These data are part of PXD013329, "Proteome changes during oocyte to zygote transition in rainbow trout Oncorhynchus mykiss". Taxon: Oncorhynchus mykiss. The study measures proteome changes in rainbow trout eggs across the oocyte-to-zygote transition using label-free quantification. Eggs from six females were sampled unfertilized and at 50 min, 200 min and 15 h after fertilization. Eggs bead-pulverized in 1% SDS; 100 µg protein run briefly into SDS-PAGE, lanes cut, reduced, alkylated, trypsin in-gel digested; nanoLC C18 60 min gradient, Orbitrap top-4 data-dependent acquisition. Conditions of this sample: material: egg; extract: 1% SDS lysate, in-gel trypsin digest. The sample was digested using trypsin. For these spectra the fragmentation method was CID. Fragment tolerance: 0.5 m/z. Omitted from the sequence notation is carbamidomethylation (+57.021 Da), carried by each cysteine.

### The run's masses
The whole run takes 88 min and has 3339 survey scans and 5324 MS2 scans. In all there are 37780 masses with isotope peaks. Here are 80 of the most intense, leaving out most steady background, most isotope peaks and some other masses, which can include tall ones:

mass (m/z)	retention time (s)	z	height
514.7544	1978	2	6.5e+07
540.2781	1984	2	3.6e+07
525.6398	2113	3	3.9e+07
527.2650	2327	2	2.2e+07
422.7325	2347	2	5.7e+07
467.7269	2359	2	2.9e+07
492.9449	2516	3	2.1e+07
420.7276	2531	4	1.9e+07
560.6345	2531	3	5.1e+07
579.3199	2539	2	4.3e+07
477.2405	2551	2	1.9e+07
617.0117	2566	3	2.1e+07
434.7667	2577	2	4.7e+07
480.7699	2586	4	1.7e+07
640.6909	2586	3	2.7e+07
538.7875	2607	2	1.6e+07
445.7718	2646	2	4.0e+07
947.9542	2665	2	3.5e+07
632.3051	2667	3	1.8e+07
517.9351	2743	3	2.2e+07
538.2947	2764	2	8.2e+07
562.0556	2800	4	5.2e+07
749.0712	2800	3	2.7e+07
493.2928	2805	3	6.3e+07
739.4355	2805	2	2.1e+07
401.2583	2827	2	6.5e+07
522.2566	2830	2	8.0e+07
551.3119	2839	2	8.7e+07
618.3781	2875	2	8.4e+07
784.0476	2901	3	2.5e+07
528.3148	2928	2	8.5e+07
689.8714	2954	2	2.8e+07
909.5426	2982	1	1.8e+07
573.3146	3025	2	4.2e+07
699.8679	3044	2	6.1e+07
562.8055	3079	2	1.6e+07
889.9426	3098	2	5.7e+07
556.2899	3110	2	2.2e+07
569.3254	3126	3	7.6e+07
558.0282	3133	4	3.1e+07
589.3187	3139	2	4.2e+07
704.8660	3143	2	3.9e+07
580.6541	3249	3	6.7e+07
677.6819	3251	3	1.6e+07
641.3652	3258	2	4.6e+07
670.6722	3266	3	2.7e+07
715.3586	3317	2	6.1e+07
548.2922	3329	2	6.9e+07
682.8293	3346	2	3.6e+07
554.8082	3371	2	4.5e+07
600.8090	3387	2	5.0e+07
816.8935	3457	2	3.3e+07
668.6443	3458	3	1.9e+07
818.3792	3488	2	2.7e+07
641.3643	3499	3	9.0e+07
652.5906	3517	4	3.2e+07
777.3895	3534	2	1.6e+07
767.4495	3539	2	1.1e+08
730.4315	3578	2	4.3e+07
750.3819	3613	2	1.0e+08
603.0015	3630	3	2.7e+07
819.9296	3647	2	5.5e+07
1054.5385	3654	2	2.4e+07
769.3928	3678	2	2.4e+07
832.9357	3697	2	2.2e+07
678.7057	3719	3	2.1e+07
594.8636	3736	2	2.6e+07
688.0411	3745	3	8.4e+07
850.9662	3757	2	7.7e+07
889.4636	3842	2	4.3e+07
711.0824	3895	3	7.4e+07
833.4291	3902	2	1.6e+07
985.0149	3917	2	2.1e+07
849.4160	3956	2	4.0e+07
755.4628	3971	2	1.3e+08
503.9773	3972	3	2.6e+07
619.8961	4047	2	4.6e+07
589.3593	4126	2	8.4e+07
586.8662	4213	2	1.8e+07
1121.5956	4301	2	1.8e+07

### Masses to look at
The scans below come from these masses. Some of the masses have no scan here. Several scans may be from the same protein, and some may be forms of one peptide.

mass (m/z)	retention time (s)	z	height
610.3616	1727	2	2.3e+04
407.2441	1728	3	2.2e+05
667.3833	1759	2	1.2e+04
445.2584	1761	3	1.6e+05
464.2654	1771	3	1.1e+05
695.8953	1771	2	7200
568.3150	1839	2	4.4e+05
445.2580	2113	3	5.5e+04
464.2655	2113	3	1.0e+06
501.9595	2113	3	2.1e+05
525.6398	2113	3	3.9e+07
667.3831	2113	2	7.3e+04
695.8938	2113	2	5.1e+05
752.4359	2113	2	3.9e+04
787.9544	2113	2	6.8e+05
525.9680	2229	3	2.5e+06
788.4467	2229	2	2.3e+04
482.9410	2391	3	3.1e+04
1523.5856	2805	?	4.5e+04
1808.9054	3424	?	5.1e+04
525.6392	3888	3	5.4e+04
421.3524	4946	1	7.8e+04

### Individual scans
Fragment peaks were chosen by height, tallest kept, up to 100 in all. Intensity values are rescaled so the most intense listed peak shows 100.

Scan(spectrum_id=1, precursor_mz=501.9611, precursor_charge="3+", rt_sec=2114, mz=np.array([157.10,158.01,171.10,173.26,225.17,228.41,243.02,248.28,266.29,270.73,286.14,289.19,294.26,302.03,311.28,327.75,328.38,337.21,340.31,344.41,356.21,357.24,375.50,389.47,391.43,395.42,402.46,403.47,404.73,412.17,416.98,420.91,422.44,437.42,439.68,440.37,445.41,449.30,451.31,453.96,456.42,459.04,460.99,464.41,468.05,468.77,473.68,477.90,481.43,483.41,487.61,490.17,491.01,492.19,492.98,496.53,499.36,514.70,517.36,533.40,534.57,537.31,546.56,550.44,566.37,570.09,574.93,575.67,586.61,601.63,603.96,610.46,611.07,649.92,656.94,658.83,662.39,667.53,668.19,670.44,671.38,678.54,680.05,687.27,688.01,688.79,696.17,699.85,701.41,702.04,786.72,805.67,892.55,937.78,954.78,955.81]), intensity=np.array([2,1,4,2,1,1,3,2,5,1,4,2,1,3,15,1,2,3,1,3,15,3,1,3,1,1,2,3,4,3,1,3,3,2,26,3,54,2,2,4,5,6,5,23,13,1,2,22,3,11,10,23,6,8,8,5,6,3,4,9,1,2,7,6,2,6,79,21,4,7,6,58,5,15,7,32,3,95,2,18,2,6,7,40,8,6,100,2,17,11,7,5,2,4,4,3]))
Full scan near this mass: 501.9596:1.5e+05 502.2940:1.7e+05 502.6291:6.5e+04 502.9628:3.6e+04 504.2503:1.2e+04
What each peak is:
b2+: 171.10
b4+: 356.21
b4+ isotope: 357.24
y13+++: 445.41
y14+++: 464.41
y9++: 477.90
b6-NH3+: 533.40
b6-NH3+ isotope: 534.57
y10++: 546.56
y11++: 574.93
y12++: 610.46
y13++: 667.53
b14-H2O++: 670.44
y14++: 696.17
Rank 1: LGNAGHPASIKPITK (secure)
Source protein: Vitellogenin (vtg1, Q92093)

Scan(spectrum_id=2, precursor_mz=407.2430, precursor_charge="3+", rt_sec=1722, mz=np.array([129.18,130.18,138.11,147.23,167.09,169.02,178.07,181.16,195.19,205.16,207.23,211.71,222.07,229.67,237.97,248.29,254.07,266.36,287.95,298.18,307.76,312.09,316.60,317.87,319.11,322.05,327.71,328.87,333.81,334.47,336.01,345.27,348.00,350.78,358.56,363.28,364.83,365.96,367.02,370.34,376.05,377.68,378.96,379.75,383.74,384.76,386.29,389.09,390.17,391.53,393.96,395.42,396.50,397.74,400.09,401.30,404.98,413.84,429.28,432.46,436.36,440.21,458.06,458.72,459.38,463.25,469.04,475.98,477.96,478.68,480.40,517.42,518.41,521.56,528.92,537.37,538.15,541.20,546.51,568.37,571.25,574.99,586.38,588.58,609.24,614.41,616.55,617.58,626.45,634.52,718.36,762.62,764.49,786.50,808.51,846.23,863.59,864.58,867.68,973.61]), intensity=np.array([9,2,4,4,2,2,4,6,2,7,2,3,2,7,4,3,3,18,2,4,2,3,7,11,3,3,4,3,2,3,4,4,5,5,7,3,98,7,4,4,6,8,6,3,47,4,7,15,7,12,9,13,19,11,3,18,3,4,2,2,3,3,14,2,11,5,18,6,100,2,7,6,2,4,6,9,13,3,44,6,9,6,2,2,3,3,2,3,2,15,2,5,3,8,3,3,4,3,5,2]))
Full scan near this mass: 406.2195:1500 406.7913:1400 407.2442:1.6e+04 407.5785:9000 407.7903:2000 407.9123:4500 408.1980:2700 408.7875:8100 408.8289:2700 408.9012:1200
What each peak is:
b2+: 129.18
y1+: 147.23
b3+: 266.36
b7++: 317.87
b4+: 363.28
y10+++: 364.83
y11+++: 383.74
y7++: 393.96
precursor-H2O+++: 401.30
y9-H2O++: 469.04
y9++: 477.96
b11++: 537.37
y10++: 546.51
b7+: 634.52
b8+: 762.62
Rank 1: AGHPASIKPITK (secure)
Source protein: Vitellogenin (vtg1, Q92093)

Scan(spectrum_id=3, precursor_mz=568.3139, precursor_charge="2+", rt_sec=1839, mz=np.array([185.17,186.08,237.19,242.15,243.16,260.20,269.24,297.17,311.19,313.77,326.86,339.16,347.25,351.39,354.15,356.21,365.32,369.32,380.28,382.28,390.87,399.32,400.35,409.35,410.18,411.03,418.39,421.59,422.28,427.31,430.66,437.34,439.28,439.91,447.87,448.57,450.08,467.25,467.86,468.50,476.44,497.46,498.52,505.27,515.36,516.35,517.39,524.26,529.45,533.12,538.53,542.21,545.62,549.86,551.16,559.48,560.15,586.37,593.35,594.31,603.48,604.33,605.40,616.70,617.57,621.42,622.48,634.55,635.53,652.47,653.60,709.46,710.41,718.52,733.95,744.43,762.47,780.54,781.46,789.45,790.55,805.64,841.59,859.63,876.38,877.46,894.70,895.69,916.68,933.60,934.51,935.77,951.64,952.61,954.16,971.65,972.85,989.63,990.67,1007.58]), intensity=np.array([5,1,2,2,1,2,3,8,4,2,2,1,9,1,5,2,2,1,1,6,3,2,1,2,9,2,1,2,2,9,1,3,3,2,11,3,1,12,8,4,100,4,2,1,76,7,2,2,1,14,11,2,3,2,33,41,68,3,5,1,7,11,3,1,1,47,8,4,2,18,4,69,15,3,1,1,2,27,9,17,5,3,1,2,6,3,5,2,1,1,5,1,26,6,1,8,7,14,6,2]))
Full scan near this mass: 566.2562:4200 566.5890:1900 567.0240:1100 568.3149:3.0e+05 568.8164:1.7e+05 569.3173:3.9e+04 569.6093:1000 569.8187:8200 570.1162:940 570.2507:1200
What each peak is:
b2+: 185.17
y2+: 260.20
y3+: 347.25
y8++: 390.87
a5+: 399.32
b5-NH3+: 410.18
b5-NH3+ isotope: 411.03
b5+: 427.31
y9++: 447.87
b6-NH3+: 467.25
y10++: 476.44
y5-H2O+: 497.46
y5+: 515.36
y5+ isotope: 516.35
y11++: 533.12
precursor-H2O++: 559.48
a7+: 593.35
b7-NH3+: 604.33
b7-NH3+ isotope: 605.40
b7+: 621.42
b7+ isotope: 622.48
y6+: 652.47
y6+ isotope: 653.60
y7+: 709.46
y7+ isotope: 710.41
b8+: 718.52
y8-H2O+: 762.47
y8+: 780.54
y8+ isotope: 781.46
b9+: 789.45
b9+ isotope: 790.55
y9+: 894.70
y9+ isotope: 895.69
y10-NH3+: 934.51
y10+: 951.64
y10+ isotope: 952.61
b11-H2O+: 971.65
b11+: 989.63
b11+ isotope: 990.67
Rank 1: ALGNAGHPASIK (secure)
Source protein: Vitellogenin (vtg1, Q92093)

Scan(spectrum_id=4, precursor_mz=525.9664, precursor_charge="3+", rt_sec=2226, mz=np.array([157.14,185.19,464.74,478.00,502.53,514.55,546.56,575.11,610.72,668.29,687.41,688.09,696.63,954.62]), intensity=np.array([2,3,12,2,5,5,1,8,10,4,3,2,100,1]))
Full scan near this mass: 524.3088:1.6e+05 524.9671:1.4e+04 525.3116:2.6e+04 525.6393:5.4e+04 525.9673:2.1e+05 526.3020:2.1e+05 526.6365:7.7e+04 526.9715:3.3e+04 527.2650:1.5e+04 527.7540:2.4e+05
Relative to scan 1, this peptide measures about 72.02 Da heavier. The peaks in common include that scan's y11++, y12++, y14++ and y14+++.
What each peak is:
a2+: 157.14
b2+: 185.19
y14+++: 464.74
y15+++: 502.53
y11++: 575.11
y12++: 610.72
y13++: 668.29
y14-H2O++: 687.41
y14++: 696.63
y9+: 954.62
Rank 1: ALGN[Deamidated]AGHPASIKPITK (favoured)
Source protein: Vitellogenin (vtg1, Q92093), if the peptide is right

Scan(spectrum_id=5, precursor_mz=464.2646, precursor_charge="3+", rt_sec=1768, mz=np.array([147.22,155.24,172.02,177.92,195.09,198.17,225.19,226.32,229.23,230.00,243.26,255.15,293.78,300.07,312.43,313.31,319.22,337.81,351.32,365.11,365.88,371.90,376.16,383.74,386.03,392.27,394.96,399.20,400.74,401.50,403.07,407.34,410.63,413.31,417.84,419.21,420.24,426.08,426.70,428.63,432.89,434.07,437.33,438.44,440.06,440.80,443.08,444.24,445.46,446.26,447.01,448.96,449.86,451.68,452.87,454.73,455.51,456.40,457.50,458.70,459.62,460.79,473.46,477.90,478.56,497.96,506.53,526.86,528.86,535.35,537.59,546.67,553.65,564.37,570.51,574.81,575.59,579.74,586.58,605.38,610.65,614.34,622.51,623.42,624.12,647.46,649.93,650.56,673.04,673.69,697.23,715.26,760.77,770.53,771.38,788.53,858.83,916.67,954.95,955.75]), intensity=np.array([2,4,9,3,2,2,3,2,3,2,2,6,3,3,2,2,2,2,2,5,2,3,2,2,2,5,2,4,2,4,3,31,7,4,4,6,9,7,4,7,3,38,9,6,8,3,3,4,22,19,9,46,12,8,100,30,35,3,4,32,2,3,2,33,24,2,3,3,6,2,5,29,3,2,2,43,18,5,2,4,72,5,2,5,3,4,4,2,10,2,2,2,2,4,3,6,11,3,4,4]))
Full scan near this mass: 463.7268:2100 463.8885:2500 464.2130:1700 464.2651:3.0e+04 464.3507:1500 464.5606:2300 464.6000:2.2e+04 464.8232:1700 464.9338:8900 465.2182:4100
Compared with scan 1, this peptide measures about 113.09 Da lighter. Recurring here: that scan's y9++, y10++, y11++, y12++ and y13+++. Shifted by that mass: scan 1's b4+ to 243.26 (b3+ here).
What each peak is:
y1+: 147.22
b2+: 172.02
b3+: 243.26
y12+++: 407.34
b5-NH3+: 420.24
b5+: 437.33
y13+++: 445.46
y9++: 477.90
y10++: 546.67
y11++: 574.81
y5+: 586.58
b7+: 605.38
y12++: 610.65
Rank 1: GNAGHPASIKPITK (secure)
Source protein: Vitellogenin (vtg1, Q92093)

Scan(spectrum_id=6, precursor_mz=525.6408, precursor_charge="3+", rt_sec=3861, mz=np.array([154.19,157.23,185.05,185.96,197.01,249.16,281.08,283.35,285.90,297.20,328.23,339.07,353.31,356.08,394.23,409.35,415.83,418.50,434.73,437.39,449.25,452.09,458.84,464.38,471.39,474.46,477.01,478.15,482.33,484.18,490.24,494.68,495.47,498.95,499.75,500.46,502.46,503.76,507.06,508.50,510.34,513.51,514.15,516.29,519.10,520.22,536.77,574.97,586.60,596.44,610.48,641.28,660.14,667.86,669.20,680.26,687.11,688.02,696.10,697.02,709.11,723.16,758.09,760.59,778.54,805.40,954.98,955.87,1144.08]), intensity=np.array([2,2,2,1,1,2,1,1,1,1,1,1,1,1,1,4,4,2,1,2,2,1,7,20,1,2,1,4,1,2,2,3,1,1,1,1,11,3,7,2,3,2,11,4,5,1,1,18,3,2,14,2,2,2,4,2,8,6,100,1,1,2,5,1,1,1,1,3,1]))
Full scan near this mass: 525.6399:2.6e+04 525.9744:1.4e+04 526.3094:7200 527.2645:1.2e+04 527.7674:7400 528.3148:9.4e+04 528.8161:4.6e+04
Against scan 1, the neutral mass is about 71.04 Da heavier. Shared peaks include scan 1's y9++, y11++, y12++, y14++ and y14+++.
What each peak is:
b2+: 185.05
b5-H2O+: 409.35
y14+++: 464.38
y9++: 478.15
b6+: 484.18
y11++: 574.97
y5+: 586.60
y12++: 610.48
y14-H2O++: 687.11
y14++: 696.10
Rank 1: ALGNAGHPASIKPITK (secure)
Source protein: Vitellogenin (vtg1, Q92093)

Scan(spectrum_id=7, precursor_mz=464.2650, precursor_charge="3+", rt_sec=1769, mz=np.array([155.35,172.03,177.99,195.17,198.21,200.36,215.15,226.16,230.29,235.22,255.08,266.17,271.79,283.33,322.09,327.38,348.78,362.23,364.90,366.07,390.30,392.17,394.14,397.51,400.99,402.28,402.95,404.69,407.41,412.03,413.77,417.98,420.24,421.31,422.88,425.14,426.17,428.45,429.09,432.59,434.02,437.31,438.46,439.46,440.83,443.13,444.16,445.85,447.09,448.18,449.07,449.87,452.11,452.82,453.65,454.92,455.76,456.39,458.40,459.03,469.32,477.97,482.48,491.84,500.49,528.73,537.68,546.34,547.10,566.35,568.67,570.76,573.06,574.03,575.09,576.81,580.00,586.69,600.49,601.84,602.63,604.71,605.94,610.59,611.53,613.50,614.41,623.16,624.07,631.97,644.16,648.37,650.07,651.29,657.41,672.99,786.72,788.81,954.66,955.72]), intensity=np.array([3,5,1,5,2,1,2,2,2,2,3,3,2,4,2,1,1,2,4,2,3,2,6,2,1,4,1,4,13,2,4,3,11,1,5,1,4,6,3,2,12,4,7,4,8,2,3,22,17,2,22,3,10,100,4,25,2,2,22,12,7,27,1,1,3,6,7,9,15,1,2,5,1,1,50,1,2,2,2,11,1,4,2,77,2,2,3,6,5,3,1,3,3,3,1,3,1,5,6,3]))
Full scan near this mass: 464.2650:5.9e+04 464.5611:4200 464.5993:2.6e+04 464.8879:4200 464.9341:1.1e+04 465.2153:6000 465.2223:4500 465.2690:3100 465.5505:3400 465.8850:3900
Same precursor as scan 5 and at about the same time. Shared peaks include scan 5's b2+, b5+, y9++, y10++, y11++, y12++ and y12+++.
What each peak is:
b2+: 172.03
a3+: 215.15
y12+++: 407.41
b5-NH3+ or y8-H2O++: 420.24
b5+: 437.31
y9++: 477.97
y10++: 546.34
y11++: 575.09
y12-NH3++ or y12-H2O++: 601.84
y12++: 610.59
y9+: 954.66
y9+ isotope: 955.72
Rank 1: GNAGHPASIKPITK (secure)
Source protein: Vitellogenin (vtg1, Q92093)

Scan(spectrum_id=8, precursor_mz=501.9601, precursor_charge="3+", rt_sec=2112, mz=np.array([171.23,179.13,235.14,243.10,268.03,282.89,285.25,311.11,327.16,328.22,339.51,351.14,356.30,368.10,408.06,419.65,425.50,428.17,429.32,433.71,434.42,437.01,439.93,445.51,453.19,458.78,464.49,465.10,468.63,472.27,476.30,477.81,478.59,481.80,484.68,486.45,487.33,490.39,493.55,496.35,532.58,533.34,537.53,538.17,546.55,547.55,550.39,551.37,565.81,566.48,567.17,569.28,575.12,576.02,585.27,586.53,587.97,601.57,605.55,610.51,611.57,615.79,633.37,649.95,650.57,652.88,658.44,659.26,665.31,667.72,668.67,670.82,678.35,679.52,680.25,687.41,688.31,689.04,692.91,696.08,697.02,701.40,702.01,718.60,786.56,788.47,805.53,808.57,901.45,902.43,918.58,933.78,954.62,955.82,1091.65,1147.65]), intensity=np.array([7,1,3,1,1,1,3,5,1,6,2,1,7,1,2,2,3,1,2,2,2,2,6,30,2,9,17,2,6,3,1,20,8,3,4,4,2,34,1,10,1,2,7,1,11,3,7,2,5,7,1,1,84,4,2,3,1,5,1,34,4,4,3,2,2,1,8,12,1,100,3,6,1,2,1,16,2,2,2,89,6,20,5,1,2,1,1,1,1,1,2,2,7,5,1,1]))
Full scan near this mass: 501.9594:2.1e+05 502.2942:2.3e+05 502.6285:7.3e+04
The same precursor as scan 1 and at about the same time. The peaks in common include scan 1's y9++, y10++, y11++, y12++, y13++, y13+++, y14++ and y14+++.
What each peak is:
b2+: 171.23
b3+: 285.25
b4+: 356.30
y13+++: 445.51
y14+++: 464.49
y9++: 477.81
precursor-H2O+++: 496.35
y10++: 546.55
b6+: 550.39
b6+ isotope: 551.37
y11++: 575.12
y5+: 586.53
y12++: 610.51
y13-NH3++: 659.26
y13++: 667.72
y14++: 696.08
b8-NH3+: 701.40
b10+: 918.58
y9+: 954.62
Rank 1: LGNAGHPASIKPITK (secure)
Source protein: Vitellogenin (vtg1, Q92093)

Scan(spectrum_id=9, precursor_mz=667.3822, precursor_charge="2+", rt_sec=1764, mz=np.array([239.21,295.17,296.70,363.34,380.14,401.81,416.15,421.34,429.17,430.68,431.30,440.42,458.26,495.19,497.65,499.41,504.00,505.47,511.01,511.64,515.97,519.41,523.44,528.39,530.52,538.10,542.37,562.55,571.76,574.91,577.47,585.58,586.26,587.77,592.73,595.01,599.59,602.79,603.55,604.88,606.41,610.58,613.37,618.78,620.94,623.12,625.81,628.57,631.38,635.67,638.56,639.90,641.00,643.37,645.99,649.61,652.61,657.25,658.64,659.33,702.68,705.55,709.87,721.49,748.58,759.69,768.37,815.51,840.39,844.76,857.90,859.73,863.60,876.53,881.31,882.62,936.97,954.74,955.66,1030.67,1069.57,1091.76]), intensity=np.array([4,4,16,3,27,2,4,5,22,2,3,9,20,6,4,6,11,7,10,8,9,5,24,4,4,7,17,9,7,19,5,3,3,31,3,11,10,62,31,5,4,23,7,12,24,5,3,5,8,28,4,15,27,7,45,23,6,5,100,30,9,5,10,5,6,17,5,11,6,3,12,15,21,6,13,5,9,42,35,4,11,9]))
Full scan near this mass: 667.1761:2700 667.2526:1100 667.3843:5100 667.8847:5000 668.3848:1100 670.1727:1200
Against scan 5, the neutral mass is about 57.02 Da lighter. The peaks in common include scan 5's y11++ and y12++. Moved by the same mass: scan 5's b5+ to 380.14 (b4+ here).
What each peak is:
b4-NH3+: 363.34
b4+: 380.14
y4-H2O+: 440.42
y4+: 458.26
y11++: 574.91
y12++: 610.58
precursor-H2O++: 658.64
precursor-NH3++: 659.33
b8+: 748.58
b9+: 876.53
y9+: 954.74
b11-NH3+: 1069.57
y10+: 1091.76
Rank 1: NAGHPASIKPITK (secure)
Source protein: Vitellogenin (vtg1, Q92093)

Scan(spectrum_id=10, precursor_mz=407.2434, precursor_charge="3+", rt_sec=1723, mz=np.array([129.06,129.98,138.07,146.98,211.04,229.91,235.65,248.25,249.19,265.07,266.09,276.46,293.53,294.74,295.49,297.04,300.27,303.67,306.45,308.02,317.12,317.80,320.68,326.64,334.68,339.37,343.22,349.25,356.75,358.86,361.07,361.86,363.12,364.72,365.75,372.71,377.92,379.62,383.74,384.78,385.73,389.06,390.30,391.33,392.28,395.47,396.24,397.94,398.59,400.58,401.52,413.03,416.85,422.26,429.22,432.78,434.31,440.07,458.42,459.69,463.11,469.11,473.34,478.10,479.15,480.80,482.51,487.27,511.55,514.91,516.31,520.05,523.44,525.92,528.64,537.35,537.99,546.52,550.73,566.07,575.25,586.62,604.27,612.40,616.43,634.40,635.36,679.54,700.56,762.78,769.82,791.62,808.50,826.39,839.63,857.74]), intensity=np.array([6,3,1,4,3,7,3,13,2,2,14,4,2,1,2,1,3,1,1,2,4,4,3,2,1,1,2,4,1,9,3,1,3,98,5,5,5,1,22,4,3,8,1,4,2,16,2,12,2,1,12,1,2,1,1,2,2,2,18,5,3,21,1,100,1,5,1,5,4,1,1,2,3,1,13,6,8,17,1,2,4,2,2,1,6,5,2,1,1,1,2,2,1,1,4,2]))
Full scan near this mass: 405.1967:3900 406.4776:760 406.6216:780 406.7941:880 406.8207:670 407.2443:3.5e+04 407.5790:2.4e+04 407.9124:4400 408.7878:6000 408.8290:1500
The same precursor as scan 2 and at about the same time. Shared peaks include scan 2's b3+, b4+, b7+, b7++, y9++, y10++, y10+++ and y11+++.
What each peak is:
b2+: 129.06
y2+: 248.25
b3+: 266.09
b7++: 317.80
b11+++ or y10-H2O+++: 358.86
b4+: 363.12
y10+++: 364.72
y11+++: 383.74
precursor-H2O+++: 401.52
b5+: 434.31
y4+: 458.42
y9-H2O++: 469.11
y9++: 478.10
b11-H2O++: 528.64
y10++: 546.52
b7+: 634.40
b7+ isotope: 635.36
Rank 1: AGHPASIKPITK (secure)
Source protein: Vitellogenin (vtg1, Q92093)

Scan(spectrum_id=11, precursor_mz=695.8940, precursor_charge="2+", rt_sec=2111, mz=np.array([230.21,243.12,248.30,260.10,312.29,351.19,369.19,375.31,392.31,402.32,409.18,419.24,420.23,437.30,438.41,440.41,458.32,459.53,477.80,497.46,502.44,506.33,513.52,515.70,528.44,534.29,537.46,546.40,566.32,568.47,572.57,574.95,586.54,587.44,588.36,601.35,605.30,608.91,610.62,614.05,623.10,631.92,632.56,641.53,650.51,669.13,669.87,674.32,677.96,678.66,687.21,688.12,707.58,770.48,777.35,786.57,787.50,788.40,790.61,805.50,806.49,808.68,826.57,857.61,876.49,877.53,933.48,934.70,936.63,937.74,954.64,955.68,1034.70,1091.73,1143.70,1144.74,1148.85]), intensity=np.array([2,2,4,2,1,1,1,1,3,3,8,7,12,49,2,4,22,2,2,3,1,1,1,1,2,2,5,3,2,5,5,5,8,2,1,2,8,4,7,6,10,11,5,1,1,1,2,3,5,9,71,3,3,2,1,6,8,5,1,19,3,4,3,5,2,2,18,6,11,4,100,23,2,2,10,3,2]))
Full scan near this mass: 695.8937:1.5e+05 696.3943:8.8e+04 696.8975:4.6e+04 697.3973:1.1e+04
The same neutral mass as scan 7, in a different charge state, but 6 min later. The peaks in common include scan 7's b5+, y9+, y10++ and y11++.
What each peak is:
y2-H2O+: 230.21
y2+: 248.30
a5+: 409.18
b5-H2O+: 419.24
b5-NH3+: 420.23
b5+: 437.30
b5+ isotope: 438.41
y4-H2O+: 440.41
y4+: 458.32
y10++: 546.40
y5-H2O+: 568.47
y11++: 574.95
y5+: 586.54
y5+ isotope: 587.44
b7+: 605.30
b13++: 623.10
b8-H2O+: 674.32
precursor-H2O++: 687.21
y7+: 786.57
b9-H2O+: 787.50
b9+: 805.50
b9+ isotope: 806.49
y8+: 857.61
b10+: 933.48
y9-H2O+: 936.63
y9-H2O+ isotope: 937.74
y9+: 954.64
y9+ isotope: 955.68
y10+: 1091.73
b12+: 1143.70
b12+ isotope: 1144.74
Rank 1: GNAGHPASIKPITK (secure)
Source protein: Vitellogenin (vtg1, Q92093)

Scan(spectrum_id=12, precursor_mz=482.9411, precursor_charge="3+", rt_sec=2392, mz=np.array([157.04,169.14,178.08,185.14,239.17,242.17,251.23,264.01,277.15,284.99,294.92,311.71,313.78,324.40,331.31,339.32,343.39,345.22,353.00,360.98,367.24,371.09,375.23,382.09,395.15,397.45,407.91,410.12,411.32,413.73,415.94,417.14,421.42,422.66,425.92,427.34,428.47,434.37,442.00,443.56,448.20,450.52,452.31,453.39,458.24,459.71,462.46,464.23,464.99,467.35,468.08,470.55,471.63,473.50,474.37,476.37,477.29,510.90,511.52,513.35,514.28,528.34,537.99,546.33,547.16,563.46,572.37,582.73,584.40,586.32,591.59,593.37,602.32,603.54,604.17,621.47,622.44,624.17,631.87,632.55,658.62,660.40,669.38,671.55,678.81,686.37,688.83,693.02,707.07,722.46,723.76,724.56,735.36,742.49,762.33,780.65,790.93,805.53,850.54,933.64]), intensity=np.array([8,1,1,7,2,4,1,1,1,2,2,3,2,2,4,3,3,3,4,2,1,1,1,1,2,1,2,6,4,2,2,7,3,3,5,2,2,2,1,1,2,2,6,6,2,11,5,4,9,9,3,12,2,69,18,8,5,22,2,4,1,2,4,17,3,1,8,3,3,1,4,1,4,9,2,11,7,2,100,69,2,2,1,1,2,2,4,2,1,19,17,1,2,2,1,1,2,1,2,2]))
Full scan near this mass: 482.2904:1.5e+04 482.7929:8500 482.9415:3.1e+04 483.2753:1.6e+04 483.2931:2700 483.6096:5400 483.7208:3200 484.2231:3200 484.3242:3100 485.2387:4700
Compared with scan 6, this peptide measures about 128.10 Da lighter. The peaks in common include that scan's b2+. Shifted by that mass, divided by the ion's charge: scan 6's y5+ to 458.24 (y4+ here), y11++ to 510.90 (y10++ here), y12++ to 546.33 (y11++ here), y14++ to 631.87 (y13++ here).
What each peak is:
b2+: 185.14
b3+: 242.17
y4+: 458.24
y14+++: 459.71
b6-NH3+: 467.35
y9-H2O++: 473.50
y10++: 510.90
y11++: 546.33
y12++: 603.54
b7+: 621.47
y13++: 631.87
Rank 1: ALGNAGHPASIKPIT (secure)
Source protein: Vitellogenin (vtg1, Q92093)

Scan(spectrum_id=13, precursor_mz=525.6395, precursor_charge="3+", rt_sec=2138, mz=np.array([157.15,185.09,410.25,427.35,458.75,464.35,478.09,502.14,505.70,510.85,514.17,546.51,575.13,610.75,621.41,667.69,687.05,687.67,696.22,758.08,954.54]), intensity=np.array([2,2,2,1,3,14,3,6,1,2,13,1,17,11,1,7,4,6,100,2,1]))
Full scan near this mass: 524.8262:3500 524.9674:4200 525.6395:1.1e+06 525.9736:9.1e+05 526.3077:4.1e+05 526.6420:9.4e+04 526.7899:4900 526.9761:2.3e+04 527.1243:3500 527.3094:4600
The same precursor as scan 6, but 29 min earlier. Recurring here: that scan's b2+, y9++, y11++, y12++, y14++ and y14+++.
What each peak is:
b2+: 185.09
b5-NH3+: 410.25
b5+: 427.35
y14+++: 464.35
y9++: 478.09
y15+++: 502.14
y11++: 575.13
y12++: 610.75
b7+: 621.41
y13++: 667.69
y14-H2O++: 687.05
y14++: 696.22
Rank 1: ALGNAGHPASIKPITK (probable)
Source protein: Vitellogenin (vtg1, Q92093)

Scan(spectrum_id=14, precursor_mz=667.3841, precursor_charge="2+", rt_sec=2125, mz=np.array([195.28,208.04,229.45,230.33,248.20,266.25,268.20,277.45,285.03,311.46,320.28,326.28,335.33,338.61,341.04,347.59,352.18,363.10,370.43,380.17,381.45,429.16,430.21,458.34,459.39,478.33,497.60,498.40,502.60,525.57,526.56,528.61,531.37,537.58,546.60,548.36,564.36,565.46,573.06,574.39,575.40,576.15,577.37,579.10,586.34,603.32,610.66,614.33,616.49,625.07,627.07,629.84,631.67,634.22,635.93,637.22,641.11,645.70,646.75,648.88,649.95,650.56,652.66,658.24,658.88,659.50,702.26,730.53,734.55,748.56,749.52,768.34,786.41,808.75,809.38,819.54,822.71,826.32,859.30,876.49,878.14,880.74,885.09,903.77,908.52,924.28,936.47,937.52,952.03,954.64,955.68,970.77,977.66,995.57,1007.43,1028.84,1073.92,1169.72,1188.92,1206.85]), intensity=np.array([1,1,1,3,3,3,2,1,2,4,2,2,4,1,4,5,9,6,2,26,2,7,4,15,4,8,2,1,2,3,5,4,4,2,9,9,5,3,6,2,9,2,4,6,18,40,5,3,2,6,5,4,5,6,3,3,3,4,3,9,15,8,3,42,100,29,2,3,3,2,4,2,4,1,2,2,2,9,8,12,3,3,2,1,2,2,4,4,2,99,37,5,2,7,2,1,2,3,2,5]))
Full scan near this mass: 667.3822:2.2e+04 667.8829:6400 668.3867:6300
Same precursor as scan 9, but 6 min later. Recurring here: that scan's b4+, b9+, y4+ and y9+.
What each peak is:
y2+: 248.20
a4+: 352.18
b4-NH3+: 363.10
b4+: 380.17
y4+: 458.34
y4+ isotope: 459.39
y10++: 546.60
b6+: 548.36
y5+: 586.34
precursor-H2O++: 658.24
b9+: 876.49
y9+: 954.64
y9+ isotope: 955.68
b12-H2O+: 1169.72
Rank 1: NAGHPASIKPITK (secure)
Source protein: Vitellogenin (vtg1, Q92093)

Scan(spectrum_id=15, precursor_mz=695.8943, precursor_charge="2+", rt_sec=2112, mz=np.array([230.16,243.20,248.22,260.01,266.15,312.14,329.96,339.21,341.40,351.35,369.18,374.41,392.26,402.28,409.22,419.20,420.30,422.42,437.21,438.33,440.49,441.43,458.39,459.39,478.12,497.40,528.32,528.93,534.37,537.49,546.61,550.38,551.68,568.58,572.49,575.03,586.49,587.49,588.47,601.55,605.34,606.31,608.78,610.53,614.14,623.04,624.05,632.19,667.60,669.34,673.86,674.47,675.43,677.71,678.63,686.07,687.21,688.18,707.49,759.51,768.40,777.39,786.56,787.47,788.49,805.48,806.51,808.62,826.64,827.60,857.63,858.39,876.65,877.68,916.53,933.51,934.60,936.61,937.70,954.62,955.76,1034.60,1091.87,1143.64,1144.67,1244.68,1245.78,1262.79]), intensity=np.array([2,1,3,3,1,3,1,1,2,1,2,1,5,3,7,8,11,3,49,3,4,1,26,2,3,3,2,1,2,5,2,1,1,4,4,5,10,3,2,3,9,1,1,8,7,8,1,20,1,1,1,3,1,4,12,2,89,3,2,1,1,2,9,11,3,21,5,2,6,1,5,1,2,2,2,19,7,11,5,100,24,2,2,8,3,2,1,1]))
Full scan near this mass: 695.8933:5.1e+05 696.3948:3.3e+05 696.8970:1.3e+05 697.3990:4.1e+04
Same precursor as scan 11 and at about the same time. Shared peaks include that scan's b12+, y2+, y4+, y5+, y7+, y8+, y9+ and y11++.
What each peak is:
y2-H2O+: 230.16
y2+: 248.22
a5+: 409.22
b5-H2O+: 419.20
b5-NH3+ or y8-H2O++: 420.30
b5+: 437.21
b5+ isotope: 438.33
y4+: 458.39
y4+ isotope: 459.39
y11++: 575.03
y5+: 586.49
y5+ isotope: 587.49
b7+: 605.34
b7+ isotope: 606.31
y12++: 610.53
b8-H2O+: 674.47
precursor-H2O++: 687.21
y7+: 786.56
b9-H2O+: 787.47
b9+: 805.48
b9+ isotope: 806.51
y8+: 857.63
b10-NH3+: 916.53
b10+: 933.51
b10+ isotope: 934.60
y9-H2O+: 936.61
y9+: 954.62
y9+ isotope: 955.76
b12+: 1143.64
b12+ isotope: 1144.67
b13+: 1244.68
b13+ isotope: 1245.78
Rank 1: GNAGHPASIKPITK (secure)
Source protein: Vitellogenin (vtg1, Q92093)

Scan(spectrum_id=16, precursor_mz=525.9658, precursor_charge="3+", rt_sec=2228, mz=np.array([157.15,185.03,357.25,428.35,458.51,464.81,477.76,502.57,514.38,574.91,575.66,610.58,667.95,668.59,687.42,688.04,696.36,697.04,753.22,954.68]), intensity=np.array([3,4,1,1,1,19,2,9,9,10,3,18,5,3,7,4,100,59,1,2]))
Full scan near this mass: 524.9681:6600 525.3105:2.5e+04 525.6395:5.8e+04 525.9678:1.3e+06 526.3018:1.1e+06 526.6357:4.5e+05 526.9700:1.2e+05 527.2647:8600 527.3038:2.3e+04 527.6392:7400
Relative to scan 6, this peptide measures about 0.97 Da heavier. Shared peaks include scan 6's b2+, y11++, y12++, y14++ and y14+++.
What each peak is:
a2+: 157.15
b2+: 185.03
b4+: 357.25
b5+: 428.35
y4+: 458.51
y14+++: 464.81
y15+++: 502.57
y11++: 574.91
y12++: 610.58
y13++: 667.95
y14-H2O++: 687.42
y14++: 696.36
y9+: 954.68
Rank 1: ALGN[Deamidated]AGHPASIKPITK (probable)
Source protein: Vitellogenin (vtg1, Q92093)

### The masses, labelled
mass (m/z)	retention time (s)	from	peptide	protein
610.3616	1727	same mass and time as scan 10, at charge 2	AGHPASIKPITK	vtg1
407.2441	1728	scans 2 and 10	AGHPASIKPITK	vtg1
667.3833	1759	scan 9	NAGHPASIKPITK	vtg1
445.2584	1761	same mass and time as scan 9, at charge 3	NAGHPASIKPITK	vtg1
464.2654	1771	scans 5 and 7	GNAGHPASIKPITK	vtg1
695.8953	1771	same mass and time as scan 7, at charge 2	GNAGHPASIKPITK	vtg1
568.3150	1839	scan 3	ALGNAGHPASIK	vtg1
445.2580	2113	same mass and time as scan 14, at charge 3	NAGHPASIKPITK	vtg1
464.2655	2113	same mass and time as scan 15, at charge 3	GNAGHPASIKPITK	vtg1
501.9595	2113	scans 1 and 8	LGNAGHPASIKPITK	vtg1
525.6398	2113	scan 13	ALGNAGHPASIKPITK	vtg1
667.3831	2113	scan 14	NAGHPASIKPITK	vtg1
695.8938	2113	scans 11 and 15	GNAGHPASIKPITK	vtg1
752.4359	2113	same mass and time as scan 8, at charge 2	LGNAGHPASIKPITK	vtg1
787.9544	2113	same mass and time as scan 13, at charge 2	ALGNAGHPASIKPITK	vtg1
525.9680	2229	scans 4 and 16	ALGN[Deamidated]AGHPASIKPITK	vtg1
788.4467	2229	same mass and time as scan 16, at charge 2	ALGN[Deamidated]AGHPASIKPITK	vtg1
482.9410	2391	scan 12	ALGNAGHPASIKPIT	vtg1
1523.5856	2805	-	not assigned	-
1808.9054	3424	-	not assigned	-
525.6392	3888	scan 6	ALGNAGHPASIKPITK	vtg1
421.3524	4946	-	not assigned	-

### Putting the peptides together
- Scans 1, 2, 3, 5, 6, 7, 8, 9, 10, 11, 12, 13, 14, 15 and 16: 7 peptides of Vitellogenin (vtg1, Q92093). These scans cover residues 483-498 of its 1659 residues. Scan 4 may belong here too.